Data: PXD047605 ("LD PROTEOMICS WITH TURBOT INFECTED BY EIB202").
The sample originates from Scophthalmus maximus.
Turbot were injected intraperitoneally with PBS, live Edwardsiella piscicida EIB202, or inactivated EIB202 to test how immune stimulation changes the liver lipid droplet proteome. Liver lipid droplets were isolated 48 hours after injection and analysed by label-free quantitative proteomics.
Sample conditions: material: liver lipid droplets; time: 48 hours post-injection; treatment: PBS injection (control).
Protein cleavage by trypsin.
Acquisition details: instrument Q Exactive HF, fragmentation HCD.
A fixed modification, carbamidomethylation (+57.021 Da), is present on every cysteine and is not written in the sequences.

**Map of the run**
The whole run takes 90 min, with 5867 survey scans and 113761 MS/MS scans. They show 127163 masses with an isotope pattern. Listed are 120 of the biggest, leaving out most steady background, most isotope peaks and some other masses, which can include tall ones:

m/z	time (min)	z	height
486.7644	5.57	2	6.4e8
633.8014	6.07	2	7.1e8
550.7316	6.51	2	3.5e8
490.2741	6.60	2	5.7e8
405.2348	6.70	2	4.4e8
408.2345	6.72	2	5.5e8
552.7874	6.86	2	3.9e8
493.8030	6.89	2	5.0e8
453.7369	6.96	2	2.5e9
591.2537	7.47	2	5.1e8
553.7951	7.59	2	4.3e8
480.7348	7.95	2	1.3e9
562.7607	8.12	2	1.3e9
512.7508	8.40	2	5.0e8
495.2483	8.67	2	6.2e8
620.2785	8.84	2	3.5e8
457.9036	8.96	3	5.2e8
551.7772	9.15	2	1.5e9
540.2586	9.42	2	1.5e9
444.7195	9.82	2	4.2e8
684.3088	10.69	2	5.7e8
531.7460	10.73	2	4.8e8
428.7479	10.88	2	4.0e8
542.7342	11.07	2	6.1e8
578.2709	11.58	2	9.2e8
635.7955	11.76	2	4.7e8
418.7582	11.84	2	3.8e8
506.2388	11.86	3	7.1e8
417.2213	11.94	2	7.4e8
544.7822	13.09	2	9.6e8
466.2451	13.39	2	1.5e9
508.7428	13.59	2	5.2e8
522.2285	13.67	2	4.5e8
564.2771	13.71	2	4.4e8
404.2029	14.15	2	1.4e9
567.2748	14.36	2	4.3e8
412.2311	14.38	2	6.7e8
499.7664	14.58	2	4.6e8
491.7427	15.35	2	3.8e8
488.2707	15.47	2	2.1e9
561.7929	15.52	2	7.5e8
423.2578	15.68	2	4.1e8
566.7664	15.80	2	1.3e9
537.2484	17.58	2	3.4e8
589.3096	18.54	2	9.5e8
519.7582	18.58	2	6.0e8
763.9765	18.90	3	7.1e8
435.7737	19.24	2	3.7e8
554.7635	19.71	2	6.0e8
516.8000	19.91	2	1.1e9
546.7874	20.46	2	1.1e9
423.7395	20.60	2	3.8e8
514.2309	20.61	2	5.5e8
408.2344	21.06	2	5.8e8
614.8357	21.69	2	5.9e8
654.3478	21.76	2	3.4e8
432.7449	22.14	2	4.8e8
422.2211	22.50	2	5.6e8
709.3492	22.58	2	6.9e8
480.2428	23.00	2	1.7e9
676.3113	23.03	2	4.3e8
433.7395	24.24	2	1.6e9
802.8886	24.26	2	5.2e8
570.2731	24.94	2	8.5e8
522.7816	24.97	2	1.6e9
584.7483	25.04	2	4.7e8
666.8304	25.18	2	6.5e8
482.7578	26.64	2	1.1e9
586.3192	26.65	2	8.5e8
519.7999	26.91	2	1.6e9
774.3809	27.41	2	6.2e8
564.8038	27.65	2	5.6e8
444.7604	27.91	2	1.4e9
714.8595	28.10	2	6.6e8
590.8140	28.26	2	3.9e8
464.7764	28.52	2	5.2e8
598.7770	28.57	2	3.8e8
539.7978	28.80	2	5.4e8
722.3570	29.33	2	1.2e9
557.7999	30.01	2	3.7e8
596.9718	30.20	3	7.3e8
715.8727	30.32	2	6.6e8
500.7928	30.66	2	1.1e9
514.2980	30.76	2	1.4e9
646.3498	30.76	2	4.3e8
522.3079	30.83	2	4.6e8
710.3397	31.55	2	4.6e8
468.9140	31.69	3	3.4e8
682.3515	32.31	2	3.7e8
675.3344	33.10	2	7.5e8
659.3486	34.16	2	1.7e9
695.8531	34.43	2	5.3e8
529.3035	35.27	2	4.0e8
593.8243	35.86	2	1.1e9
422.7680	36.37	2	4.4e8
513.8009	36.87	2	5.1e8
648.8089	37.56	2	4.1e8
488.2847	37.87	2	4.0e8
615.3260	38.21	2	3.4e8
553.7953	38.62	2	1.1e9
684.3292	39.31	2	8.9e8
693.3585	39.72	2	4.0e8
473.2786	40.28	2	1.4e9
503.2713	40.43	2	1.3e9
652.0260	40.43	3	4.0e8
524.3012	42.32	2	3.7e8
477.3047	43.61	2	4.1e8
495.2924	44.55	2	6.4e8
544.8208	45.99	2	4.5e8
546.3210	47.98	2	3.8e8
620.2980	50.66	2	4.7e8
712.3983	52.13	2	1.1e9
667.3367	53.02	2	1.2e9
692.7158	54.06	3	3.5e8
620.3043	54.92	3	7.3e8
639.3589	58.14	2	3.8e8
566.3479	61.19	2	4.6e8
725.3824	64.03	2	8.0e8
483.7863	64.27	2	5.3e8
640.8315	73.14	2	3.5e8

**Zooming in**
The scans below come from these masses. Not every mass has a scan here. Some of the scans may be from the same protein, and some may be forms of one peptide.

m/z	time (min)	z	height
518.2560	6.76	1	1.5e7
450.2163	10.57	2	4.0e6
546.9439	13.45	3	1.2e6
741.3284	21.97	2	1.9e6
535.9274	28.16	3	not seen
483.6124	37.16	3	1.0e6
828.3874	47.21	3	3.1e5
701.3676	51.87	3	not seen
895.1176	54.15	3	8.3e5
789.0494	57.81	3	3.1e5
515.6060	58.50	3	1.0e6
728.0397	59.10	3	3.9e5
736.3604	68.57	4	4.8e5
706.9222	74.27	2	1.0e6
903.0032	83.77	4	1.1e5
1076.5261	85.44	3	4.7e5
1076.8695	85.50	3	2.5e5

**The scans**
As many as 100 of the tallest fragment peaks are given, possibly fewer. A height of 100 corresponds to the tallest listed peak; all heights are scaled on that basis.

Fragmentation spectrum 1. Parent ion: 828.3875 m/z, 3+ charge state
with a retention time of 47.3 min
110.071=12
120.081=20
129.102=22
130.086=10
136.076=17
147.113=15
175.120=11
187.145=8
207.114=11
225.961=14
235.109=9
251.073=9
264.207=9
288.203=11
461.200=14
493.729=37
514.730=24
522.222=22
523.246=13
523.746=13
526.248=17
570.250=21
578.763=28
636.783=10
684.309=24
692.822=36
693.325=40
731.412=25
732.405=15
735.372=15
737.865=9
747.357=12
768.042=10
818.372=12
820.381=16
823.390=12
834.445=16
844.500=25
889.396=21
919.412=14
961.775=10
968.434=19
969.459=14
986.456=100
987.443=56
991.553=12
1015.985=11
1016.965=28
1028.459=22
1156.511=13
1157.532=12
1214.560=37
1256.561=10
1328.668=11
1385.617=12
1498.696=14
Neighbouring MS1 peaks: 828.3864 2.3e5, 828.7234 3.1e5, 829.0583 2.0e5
Match: LPSAHTCFNQLDLPAYESYEK, probability 0.90
Protein: E3 ubiquitin-protein ligase HUWE1 (HUWE1, A0A8D3E9S1)
Annotation: imm. H at 110.07 | imm. F at 120.08 | y1-H2O at 129.10 | y1-NH3 at 130.09 | imm. Y at 136.08 | y1 at 147.11 | internal AY-CO at 207.11 | internal AY at 235.11 | y8++ at 493.73 | b9++ at 514.73 | y4 at 526.25 | b10-NH3++ at 570.25 | b10++ at 578.76 | b12-NH3++ at 684.31 | b12++ at 692.82 | b12++ isotope at 693.33 | y6 at 818.37 | y7 at 889.40 | y8-H2O at 968.43 | y8 at 986.46 | b9 at 1028.46 | b10 at 1156.51 | y10 at 1214.56

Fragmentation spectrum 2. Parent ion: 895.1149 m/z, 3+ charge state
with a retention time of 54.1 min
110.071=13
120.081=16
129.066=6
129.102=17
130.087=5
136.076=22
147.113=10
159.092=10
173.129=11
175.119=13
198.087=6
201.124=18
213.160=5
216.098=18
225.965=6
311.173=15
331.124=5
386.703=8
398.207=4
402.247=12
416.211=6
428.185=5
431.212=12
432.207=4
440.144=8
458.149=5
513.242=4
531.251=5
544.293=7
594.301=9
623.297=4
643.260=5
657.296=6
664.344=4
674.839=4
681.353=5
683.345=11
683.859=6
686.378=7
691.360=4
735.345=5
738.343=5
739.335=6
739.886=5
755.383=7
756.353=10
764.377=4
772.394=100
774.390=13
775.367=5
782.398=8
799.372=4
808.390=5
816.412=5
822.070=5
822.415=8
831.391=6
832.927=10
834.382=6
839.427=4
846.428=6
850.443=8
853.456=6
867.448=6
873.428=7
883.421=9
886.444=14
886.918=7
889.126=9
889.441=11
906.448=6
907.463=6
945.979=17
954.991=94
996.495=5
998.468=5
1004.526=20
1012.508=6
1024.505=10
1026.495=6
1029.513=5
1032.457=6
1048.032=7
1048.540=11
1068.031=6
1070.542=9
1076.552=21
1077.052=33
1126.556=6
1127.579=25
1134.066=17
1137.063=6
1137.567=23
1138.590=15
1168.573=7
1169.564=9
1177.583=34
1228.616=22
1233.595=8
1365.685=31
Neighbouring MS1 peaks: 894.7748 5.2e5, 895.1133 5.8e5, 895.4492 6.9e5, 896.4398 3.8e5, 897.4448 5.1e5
Match: QDIGDILHQIMTITDQSLDEAQAK, probability 0.40
Protein: Pre-B-cell leukemia transcription factor 3 (pbx3b, A0A8D2ZRE9), if the peptide is right
Annotation: imm. H at 110.07 | y1-H2O at 129.10 | y1-NH3 at 130.09 | y1 at 147.11 | y2-NH3 at 201.12 | a2 at 216.10 | y8++ at 431.21 | b12-NH3++ at 674.84 | b12++ at 683.35 | b13++ at 739.89 | b7 at 755.38 | y7 at 774.39 | b15-NH3++ at 839.43 | precursor-H2O+++ at 889.13 | precursor-NH3+++ at 889.44 | y18-H2O++ at 1012.51 | y20-H2O++ at 1126.56 | b20++ at 1134.07 | b21++ at 1169.56 | b22++ at 1233.60 | b12 at 1365.69

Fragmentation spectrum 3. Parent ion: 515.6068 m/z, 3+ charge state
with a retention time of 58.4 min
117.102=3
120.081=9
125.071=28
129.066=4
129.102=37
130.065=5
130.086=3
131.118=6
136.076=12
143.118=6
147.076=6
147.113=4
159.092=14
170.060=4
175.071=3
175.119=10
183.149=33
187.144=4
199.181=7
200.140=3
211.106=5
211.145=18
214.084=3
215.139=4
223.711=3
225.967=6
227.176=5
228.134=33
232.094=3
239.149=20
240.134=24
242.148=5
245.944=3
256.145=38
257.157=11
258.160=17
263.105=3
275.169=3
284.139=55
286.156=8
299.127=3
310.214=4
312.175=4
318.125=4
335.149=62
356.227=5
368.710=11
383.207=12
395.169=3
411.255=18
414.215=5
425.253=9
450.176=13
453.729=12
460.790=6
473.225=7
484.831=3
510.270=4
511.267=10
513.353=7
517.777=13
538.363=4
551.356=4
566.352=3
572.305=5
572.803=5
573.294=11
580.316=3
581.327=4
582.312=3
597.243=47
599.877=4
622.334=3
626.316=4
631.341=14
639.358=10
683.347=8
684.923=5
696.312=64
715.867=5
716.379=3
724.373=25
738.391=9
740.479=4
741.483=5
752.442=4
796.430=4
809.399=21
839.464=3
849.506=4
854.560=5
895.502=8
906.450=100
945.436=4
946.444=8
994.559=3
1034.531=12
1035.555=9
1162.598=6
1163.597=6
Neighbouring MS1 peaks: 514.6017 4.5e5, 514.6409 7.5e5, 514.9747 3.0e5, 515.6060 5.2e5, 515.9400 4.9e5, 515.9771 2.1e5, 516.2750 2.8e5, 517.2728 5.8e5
Match: unidentified

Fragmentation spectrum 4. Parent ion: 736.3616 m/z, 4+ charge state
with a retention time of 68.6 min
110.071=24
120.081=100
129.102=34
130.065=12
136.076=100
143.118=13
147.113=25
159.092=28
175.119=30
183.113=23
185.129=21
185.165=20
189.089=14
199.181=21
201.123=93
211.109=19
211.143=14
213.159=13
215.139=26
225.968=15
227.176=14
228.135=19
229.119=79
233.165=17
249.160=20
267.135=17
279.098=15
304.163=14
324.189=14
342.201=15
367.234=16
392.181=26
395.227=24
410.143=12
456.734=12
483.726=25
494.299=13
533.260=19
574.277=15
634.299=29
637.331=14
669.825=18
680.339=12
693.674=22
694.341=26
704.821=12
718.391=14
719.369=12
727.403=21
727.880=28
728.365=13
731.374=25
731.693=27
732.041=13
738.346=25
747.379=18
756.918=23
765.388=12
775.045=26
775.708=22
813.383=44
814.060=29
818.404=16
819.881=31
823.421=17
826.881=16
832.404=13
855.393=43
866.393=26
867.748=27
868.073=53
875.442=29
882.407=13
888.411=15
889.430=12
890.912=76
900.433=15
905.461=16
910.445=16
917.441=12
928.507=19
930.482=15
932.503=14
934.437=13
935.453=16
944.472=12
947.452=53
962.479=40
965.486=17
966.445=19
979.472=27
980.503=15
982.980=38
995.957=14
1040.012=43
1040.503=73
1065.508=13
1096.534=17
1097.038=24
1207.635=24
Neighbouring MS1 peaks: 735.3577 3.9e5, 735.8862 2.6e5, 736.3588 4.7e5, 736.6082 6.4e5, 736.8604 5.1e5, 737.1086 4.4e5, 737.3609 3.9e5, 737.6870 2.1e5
Match: EVIYDMLNALAAYHAPEEPERPEER, probability 0.90
Protein: E3 ubiquitin-protein ligase HUWE1 (HUWE1, A0A8D3E9S1)
Annotation: imm. H at 110.07 | imm. Y at 136.08 | y1 at 175.12 | a2 at 201.12 | b2-H2O at 211.11 | b2 at 229.12 | y2 at 304.16 | b3-H2O at 324.19 | b3 at 342.20 | internal IYD at 392.18 | y7++ at 456.73 | y10++ at 634.30 | y11++ at 669.83 | y18+++ at 693.67 | y19+++ at 731.37 | y12++ at 738.35 | y20+++ at 775.05 | y21+++ at 813.38 | y13++ at 819.88 | y14++ at 855.39 | y22+++ at 867.75 | y15-NH3++ at 882.41 | y15++ at 890.91 | y16++ at 947.45 | y17++ at 982.98 | y18++ at 1040.01 | y19++ at 1096.53 | y19++ isotope at 1097.04

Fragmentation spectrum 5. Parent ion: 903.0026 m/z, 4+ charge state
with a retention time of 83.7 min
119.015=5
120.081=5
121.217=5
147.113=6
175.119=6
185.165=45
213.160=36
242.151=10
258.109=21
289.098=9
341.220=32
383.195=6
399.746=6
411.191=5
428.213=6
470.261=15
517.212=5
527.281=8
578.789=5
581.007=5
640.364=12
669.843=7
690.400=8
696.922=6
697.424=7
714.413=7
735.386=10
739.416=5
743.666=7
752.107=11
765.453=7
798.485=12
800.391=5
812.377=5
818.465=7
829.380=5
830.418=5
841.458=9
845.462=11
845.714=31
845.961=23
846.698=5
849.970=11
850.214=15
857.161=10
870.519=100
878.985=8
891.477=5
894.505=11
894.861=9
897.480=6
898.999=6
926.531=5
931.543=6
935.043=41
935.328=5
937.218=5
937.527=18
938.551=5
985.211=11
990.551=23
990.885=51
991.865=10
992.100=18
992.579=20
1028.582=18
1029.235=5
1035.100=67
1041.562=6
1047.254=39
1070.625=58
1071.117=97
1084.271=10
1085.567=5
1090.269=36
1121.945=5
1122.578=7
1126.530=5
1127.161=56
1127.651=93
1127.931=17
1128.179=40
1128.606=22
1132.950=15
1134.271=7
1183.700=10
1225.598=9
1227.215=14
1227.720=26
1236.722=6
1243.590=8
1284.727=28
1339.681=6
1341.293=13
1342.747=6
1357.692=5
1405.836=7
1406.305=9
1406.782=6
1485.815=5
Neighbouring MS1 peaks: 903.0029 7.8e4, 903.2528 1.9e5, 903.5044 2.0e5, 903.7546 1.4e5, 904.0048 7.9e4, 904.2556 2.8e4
Match: VLQEGLCQLDSILASLEPLHRPIEVPGGSVLLR, probability 0.99
Protein: E3 ubiquitin-protein ligase HUWE1 (HUWE1, A0A8D3E9S1)
Annotation: y1 at 175.12 | a2 at 185.17 | b2 at 213.16 | internal LQ at 242.15 | internal QE at 258.11 | internal CQ at 289.10 | b3 at 341.22 | internal EVPG at 383.20 | y8++ at 399.75 | internal LQEG at 428.21 | b4 at 470.26 | internal CQLD at 517.21 | b5 at 527.28 | b6 at 640.36 | y19+++ at 690.40 | y13++ at 696.92 | y13++ isotope at 697.42 | y14++ at 765.45 | y8 at 798.49 | b7 at 800.39 | y23+++ at 818.47 | y31++++ at 849.97 | y31++++ isotope at 850.21 | y16++ at 870.52 | y25+++ at 894.51 | y17-NH3++ at 926.53 | y17++ at 935.04 | y26+++ at 937.22 | y27+++ at 990.55 | y27+++ isotope at 990.89 | y19++ at 1035.10 | y29+++ at 1047.25 | y20++ at 1070.63 | y30+++ at 1090.27 | y21++ at 1127.16 | y31+++ at 1132.95 | y22++ at 1183.70 | b11-H2O at 1225.60 | y23++ at 1227.22 | y23++ isotope at 1227.72 | y12 at 1236.72 | b11 at 1243.59 | y24++ at 1284.73 | b12-NH3 at 1339.68 | y25++ at 1341.29

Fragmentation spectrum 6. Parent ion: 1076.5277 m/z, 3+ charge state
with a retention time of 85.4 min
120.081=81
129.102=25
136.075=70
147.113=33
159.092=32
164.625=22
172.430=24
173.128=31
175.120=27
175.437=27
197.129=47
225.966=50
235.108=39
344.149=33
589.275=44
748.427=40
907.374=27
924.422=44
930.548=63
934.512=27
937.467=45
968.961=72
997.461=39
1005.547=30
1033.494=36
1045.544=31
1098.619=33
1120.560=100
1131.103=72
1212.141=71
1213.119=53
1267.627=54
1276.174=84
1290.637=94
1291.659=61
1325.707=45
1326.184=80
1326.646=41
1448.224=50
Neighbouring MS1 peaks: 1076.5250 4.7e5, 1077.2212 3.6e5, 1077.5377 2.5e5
Match: VPVSEGLEHNDLPDGTGEFLDAWLM[Oxidation]LVEK isolated at M+1, probability 0.90
Protein: E3 ubiquitin-protein ligase HUWE1 (HUWE1, A0A8D3E9S1)
Annotation: imm. F at 120.08 | y1-H2O at 129.10 | y1 at 147.11 | imm. W at 159.09 | b2 at 197.13 | b11++ at 589.28 | y6 at 748.43 | y7 at 934.51 | y17++ at 968.96 | b19++ at 997.46 | y8 at 1005.55 | y9 at 1120.56 | b12 at 1290.64

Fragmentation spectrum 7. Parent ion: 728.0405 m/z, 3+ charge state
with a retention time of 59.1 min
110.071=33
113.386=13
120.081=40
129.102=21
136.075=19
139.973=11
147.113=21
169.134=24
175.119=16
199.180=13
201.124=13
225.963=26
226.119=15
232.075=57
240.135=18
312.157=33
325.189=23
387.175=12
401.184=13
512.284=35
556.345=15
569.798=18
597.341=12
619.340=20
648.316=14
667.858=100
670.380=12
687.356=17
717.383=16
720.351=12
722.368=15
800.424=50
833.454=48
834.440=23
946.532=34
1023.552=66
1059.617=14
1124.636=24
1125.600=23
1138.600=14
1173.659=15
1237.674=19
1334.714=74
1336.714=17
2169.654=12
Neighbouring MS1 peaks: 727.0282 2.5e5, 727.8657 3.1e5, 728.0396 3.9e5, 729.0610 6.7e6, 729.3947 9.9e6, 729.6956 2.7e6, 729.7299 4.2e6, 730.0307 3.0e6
Match: ACVSMISVPVDPDTLHATLR, probability 0.90
Protein: E3 ubiquitin-protein ligase HUWE1 (HUWE1, A0A8D3E9S1)
Annotation: imm. H at 110.07 | y1 at 175.12 | internal IS at 201.12 | b2 at 232.08 | internal PVD at 312.16 | y9++ at 512.28 | y10++ at 569.80 | y5 at 597.34 | y11++ at 619.34 | y12++ at 667.86 | y13++ at 717.38 | precursor-NH3+++ at 722.37 | y9 at 1023.55 | y10 at 1138.60 | y11 at 1237.67 | y12 at 1334.71

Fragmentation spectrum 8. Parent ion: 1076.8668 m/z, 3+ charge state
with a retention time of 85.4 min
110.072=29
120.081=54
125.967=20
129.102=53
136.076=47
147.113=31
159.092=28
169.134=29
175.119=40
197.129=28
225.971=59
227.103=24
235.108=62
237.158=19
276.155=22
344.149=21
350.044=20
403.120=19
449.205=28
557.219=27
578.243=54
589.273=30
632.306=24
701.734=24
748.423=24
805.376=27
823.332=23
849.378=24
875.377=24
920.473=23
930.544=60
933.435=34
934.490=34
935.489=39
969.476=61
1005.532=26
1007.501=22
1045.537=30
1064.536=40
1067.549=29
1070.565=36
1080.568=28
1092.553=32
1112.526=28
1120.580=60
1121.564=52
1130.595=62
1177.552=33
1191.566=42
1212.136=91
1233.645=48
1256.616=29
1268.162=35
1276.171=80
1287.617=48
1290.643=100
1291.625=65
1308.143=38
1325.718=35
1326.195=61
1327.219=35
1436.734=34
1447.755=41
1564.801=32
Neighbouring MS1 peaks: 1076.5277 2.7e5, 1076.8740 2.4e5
Match: VPVSEGLEHNDLPDGTGEFLDAWLM[Oxidation]LVEK isolated at M+2, probability 0.90
Protein: E3 ubiquitin-protein ligase HUWE1 (HUWE1, A0A8D3E9S1)
Annotation: imm. H at 110.07 | imm. F at 120.08 | y1-H2O at 129.10 | y1 at 147.11 | imm. W at 159.09 | a2 at 169.13 | b2 at 197.13 | y2 at 276.16 | internal PDGTGE at 557.22 | b11++ at 589.27 | y6 at 748.42 | y7 at 934.49 | y7 isotope at 935.49 | y8 at 1005.53 | y9 at 1120.58 | b11 at 1177.55 | y10 at 1233.65 | b24-H2O++ at 1287.62 | b12 at 1290.64

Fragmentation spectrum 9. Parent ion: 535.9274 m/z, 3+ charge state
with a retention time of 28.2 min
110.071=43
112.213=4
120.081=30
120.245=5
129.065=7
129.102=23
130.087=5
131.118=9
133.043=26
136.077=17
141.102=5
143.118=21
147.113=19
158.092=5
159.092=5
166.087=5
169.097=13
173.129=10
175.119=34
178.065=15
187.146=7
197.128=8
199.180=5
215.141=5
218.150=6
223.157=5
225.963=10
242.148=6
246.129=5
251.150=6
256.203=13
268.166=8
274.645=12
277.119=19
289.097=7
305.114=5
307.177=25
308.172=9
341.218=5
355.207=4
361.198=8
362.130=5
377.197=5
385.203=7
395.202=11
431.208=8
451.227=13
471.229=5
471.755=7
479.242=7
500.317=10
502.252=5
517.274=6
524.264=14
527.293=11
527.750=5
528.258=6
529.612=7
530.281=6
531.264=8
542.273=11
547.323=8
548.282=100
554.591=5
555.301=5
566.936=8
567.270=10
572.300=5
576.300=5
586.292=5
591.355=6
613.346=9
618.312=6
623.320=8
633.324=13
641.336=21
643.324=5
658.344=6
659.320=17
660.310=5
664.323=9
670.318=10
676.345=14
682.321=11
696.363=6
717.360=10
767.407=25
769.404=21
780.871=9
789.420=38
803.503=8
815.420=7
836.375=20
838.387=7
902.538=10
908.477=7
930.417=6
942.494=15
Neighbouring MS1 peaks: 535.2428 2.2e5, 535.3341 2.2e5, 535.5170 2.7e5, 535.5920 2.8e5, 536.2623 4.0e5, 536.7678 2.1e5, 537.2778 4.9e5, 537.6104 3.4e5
Match: GLHSFVQCQPFER isolated at M+1, probability 0.99
Protein: E3 ubiquitin-protein ligase HUWE1 (HUWE1, A0A8D3E9S1)
Annotation: imm. H at 110.07 | imm. F at 120.08 | imm. C(cam) at 133.04 | a2 at 143.12 | y1-NH3 at 158.09 | y1 at 175.12 | y4++ at 274.65 | b3 at 308.17 | b4-H2O at 377.20 | b7++ at 385.20 | b4 at 395.20 | y3 at 451.23 | b5-H2O at 524.26 | y4-H2O at 530.28 | y4-NH3 at 531.26 | b5 at 542.27 | y4 at 548.28 | a6 at 613.35 | b6-H2O at 623.32 | b6 at 641.34 | y5-NH3 at 659.32 | y5 at 676.35 | b7 at 769.40 | y6 at 836.38

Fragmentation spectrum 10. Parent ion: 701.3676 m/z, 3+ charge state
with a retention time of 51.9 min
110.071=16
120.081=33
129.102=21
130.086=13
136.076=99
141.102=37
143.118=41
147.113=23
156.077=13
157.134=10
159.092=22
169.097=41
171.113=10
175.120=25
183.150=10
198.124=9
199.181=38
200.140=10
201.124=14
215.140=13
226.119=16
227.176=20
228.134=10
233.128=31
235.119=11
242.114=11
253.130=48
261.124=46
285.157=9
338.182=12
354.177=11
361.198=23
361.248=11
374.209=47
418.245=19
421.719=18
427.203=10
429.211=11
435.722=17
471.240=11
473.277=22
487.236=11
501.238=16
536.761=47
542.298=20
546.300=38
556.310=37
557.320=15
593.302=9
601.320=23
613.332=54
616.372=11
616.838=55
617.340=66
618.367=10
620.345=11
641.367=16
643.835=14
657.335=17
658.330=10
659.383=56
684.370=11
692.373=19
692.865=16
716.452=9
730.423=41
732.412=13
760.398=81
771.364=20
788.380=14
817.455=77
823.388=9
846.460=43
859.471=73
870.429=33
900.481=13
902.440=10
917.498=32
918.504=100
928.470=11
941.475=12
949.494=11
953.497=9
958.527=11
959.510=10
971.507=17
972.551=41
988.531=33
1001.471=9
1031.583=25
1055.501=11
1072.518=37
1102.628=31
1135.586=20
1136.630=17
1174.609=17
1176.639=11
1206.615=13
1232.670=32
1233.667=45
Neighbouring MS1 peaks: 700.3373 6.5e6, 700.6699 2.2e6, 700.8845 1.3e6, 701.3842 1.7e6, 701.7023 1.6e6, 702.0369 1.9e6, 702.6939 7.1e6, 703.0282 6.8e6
Match: not identified

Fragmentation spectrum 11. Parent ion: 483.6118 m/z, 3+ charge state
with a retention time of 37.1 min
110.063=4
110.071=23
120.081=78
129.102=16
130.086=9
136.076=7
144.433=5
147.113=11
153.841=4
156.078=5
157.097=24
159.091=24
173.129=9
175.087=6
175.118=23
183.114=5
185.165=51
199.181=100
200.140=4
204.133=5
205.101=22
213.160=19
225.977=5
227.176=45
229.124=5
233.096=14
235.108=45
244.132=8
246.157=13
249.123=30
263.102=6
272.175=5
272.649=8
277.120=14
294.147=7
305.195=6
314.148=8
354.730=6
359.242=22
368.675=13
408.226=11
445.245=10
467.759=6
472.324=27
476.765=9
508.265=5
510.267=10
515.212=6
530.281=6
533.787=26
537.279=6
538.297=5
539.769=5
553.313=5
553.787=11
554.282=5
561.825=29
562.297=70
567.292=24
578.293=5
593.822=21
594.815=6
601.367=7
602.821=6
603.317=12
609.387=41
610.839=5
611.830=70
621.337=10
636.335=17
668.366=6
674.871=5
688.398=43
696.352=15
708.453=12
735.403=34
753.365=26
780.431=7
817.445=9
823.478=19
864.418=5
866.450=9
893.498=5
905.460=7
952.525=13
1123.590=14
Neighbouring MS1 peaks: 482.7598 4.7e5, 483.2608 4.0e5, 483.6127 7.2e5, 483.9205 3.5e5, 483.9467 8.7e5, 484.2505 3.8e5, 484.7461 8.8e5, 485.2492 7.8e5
Match: LLVGNEDVHIIAR, probability 0.99
Protein: E3 ubiquitin-protein ligase HUWE1 (HUWE1, A0A8D3E9S1)
Annotation: imm. H at 110.07 | internal VG-CO at 129.10 | internal VG at 157.10 | y1 at 175.12 | internal LV-CO at 185.17 | a2 at 199.18 | internal LV at 213.16 | b2 at 227.18 | y2 at 246.16 | y5++ at 305.20 | y6++ at 354.73 | y3 at 359.24 | y11+++ at 408.23 | y8-H2O++ at 467.76 | y4 at 472.32 | y8++ at 476.77 | y9++ at 533.79 | b10-NH3++ at 537.28 | y10-NH3++ at 553.79 | y10++ at 562.30 | b11-NH3++ at 593.82 | y11-H2O++ at 602.82 | y11-NH3++ at 603.32 | y5 at 609.39 | y11++ at 611.83 | y12++ at 668.37 | y6 at 708.45 | y7 at 823.48 | y8 at 952.53 | y10 at 1123.59

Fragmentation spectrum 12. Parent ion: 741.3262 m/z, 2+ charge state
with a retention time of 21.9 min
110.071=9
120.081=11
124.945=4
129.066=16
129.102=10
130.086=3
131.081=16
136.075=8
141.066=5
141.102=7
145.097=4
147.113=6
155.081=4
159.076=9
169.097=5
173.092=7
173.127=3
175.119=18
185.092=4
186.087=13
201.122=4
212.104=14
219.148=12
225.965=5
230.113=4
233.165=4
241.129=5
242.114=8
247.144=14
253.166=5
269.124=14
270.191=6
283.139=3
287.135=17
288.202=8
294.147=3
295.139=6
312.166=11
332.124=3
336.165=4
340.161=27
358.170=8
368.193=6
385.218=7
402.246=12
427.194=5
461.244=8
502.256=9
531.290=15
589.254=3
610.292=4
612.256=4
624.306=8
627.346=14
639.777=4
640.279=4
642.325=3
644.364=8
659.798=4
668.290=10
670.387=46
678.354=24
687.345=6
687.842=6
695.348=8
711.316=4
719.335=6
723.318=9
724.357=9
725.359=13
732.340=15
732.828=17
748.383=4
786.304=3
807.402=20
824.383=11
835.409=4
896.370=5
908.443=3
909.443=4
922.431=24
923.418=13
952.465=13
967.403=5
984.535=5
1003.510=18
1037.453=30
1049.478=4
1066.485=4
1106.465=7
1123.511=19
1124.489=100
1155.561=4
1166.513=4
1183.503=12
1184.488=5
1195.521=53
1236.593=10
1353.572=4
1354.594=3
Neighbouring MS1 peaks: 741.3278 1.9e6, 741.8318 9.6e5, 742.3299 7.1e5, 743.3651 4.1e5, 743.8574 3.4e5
Match: GAGTASDDEFENLR, probability 0.99
Protein: E3 ubiquitin-protein ligase HUWE1 (HUWE1, A0A8D3E9S1)
Annotation: imm. F at 120.08 | b2 at 129.07 | internal GT-CO at 131.08 | internal GT-H2O at 141.07 | internal TA-CO at 145.10 | internal TA-H2O at 155.08 | internal GT at 159.08 | internal TA at 173.09 | y1 at 175.12 | b3 at 186.09 | internal AGT-H2O at 212.10 | internal AGT at 230.11 | b4-H2O at 269.12 | y2-H2O at 270.19 | b4 at 287.14 | y2 at 288.20 | b5-H2O at 340.16 | b5 at 358.17 | y3-NH3 at 385.22 | y3 at 402.25 | b6-H2O at 427.19 | y4 at 531.29 | y10-H2O++ at 589.25 | y11-H2O++ at 639.78 | y11-NH3++ at 640.28 | y12-H2O++ at 668.29 | y5 at 678.35 | precursor-NH3++ at 732.83 | y6 at 807.40 | y7 at 922.43 | y8 at 1037.45 | y9-H2O at 1106.47 | y9 at 1124.49 | y10 at 1195.52 | y12 at 1353.57
Probably mixed in: VFLGNQEAYGTQR (2+, m/z 741.87): b2 at 247.14 | y4 at 461.24 | y5 at 624.31 | y6 at 695.35 | y9 at 1066.49 | y10 at 1123.51 | y11 at 1236.59

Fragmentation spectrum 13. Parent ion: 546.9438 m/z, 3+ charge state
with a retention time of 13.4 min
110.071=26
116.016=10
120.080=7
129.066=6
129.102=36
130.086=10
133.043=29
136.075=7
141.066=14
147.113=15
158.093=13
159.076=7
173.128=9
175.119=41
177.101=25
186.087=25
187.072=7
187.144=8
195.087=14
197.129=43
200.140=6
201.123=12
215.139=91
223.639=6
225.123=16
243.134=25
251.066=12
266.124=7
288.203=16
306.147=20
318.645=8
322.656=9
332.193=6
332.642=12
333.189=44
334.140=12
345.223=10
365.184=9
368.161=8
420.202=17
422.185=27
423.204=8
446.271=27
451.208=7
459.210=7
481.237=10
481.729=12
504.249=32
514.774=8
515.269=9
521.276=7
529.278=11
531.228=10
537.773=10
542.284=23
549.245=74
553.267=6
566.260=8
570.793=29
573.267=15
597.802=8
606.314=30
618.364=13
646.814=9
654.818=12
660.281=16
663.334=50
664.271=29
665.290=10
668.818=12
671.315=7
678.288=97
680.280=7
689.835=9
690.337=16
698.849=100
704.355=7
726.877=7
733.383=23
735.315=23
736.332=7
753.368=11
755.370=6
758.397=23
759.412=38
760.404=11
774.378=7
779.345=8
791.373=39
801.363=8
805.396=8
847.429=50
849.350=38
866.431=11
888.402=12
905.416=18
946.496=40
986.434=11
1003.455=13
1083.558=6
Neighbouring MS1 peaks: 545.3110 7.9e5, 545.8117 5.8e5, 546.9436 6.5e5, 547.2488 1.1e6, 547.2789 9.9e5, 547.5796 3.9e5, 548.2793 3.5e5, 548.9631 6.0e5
Match: ELANAGHVNDATLSAR, probability 0.99
Protein: E3 ubiquitin-protein ligase HUWE1 (HUWE1, A0A8D3E9S1)
Annotation: imm. H at 110.07 | y1-NH3 at 158.09 | y1 at 175.12 | a2 at 215.14 | y4++ at 223.64 | b2-H2O at 225.12 | b2 at 243.13 | internal AGH at 266.12 | y3 at 333.19 | y4 at 446.27 | b5-H2O at 481.24 | y10++ at 542.28 | y11++ at 570.79 | y12-NH3++ at 597.80 | y12++ at 606.31 | y6 at 618.36 | y13-NH3++ at 654.82 | y13++ at 663.33 | y14-H2O++ at 689.84 | y14-NH3++ at 690.34 | y14++ at 698.85 | y7 at 733.38 | y8 at 847.43 | y9 at 946.50 | b10-H2O at 1003.46 | y10 at 1083.56
Probably mixed in: KM[Oxidation]EVCANLEENMR (3+, m/z 547.24): y3 at 420.20 | b4 at 504.25 | y4 at 549.25 | y5 at 678.29 | b6 at 735.32 | y6 at 791.37 | y7 at 905.42

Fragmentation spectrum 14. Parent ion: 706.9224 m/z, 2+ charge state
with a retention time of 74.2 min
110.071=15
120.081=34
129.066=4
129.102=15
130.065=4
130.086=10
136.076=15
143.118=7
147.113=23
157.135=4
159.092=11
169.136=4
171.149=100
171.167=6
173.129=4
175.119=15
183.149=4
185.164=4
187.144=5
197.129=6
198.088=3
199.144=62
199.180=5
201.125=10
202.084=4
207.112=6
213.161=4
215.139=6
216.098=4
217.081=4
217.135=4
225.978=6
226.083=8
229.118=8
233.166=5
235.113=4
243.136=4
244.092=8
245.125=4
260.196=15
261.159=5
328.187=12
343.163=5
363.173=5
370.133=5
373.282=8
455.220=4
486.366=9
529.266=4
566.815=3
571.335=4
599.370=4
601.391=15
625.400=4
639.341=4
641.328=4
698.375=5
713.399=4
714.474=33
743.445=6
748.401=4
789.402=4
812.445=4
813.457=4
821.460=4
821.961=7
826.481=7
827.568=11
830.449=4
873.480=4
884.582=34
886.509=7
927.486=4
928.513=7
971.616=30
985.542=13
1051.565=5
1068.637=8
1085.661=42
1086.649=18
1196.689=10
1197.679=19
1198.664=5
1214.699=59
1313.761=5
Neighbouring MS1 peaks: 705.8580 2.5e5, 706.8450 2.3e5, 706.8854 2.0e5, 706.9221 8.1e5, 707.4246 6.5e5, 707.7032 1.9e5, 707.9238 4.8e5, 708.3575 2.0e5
Match: VVENSGILDLLIK, probability 0.99
Protein: E3 ubiquitin-protein ligase HUWE1 (HUWE1, A0A8D3E9S1)
Annotation: y1-H2O at 129.10 | y1-NH3 at 130.09 | y1 at 147.11 | a2 at 171.15 | b2 at 199.14 | internal VE-CO at 201.13 | internal NS at 202.08 | internal EN-CO at 216.10 | internal EN-H2O at 226.08 | internal VE at 229.12 | internal EN at 244.09 | y2 at 260.20 | b3 at 328.19 | internal VEN at 343.16 | y3 at 373.28 | y4 at 486.37 | b5 at 529.27 | y5 at 601.39 | y6 at 714.47 | b8 at 812.45 | y7 at 827.57 | y8 at 884.58 | b9 at 927.49 | y9 at 971.62 | y10-NH3 at 1068.64 | y10 at 1085.66 | y11-H2O at 1196.69 | y11-NH3 at 1197.68 | y11 at 1214.70 | y12 at 1313.76

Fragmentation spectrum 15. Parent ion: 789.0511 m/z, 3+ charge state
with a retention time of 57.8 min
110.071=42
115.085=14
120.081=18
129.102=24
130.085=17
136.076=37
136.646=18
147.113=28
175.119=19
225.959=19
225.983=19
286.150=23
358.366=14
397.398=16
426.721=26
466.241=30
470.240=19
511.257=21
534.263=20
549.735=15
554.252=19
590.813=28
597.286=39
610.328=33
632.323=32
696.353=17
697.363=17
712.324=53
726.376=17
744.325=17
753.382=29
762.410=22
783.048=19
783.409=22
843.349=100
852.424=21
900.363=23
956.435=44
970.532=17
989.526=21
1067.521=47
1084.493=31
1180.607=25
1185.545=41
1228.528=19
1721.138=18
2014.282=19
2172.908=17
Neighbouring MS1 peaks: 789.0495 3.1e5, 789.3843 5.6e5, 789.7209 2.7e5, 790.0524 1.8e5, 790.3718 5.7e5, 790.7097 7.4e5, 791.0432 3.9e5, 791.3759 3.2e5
Match: REPQVNQSQLTQLMDMGFSR, probability 0.99
Protein: E3 ubiquitin-protein ligase HUWE1 (HUWE1, A0A8D3E9S1)
Annotation: imm. F at 120.08 | y1 at 175.12 | b2 at 286.15 | b7++ at 426.72 | y4 at 466.24 | b8++ at 470.24 | b4 at 511.26 | b9++ at 534.26 | b10++ at 590.81 | y5 at 597.29 | b5 at 610.33 | b11-H2O++ at 632.32 | b12-H2O++ at 696.35 | b13-NH3++ at 753.38 | precursor-H2O+++ at 783.05 | y7 at 843.35 | b7 at 852.42 | y8 at 956.44 | b9 at 1067.52 | y9 at 1084.49 | b10 at 1180.61 | y10 at 1185.55

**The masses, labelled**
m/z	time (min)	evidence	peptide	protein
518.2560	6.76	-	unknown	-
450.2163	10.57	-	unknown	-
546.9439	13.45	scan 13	ELANAGHVNDATLSAR	HUWE1
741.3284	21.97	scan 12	GAGTASDDEFENLR	HUWE1
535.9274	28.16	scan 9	GLHSFVQCQPFER isolated at M+1	HUWE1
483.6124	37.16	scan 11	LLVGNEDVHIIAR	HUWE1
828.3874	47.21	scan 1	LPSAHTCFNQLDLPAYESYEK	HUWE1
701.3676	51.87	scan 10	unknown	-
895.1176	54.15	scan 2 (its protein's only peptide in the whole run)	QDIGDILHQIMTITDQSLDEAQAK (only a guess)	pbx3b, if the peptide is right (rests on one peptide)
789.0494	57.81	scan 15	REPQVNQSQLTQLMDMGFSR	HUWE1
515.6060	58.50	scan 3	unknown	-
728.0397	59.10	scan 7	ACVSMISVPVDPDTLHATLR	HUWE1
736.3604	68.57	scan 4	EVIYDMLNALAAYHAPEEPERPEER	HUWE1
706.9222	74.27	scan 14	VVENSGILDLLIK	HUWE1
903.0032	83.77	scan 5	VLQEGLCQLDSILASLEPLHRPIEVPGGSVLLR	HUWE1
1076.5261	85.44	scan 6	VPVSEGLEHNDLPDGTGEFLDAWLM[Oxidation]LVEK isolated at M+1	HUWE1
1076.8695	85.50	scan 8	VPVSEGLEHNDLPDGTGEFLDAWLM[Oxidation]LVEK isolated at M+2	HUWE1

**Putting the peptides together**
- Scans 1, 4, 5, 6, 7, 8, 9, 11, 12, 13, 14 and 15: 11 peptides of E3 ubiquitin-protein ligase HUWE1 (HUWE1, A0A8D3E9S1). These scans cover residues 653-665, 879-927, 1222-1250, 1398-1417, 1632-1644, 1857-1876, 1998-2011, 2040-2064, 2698-2710 and 4542-4562 of its 4581 residues.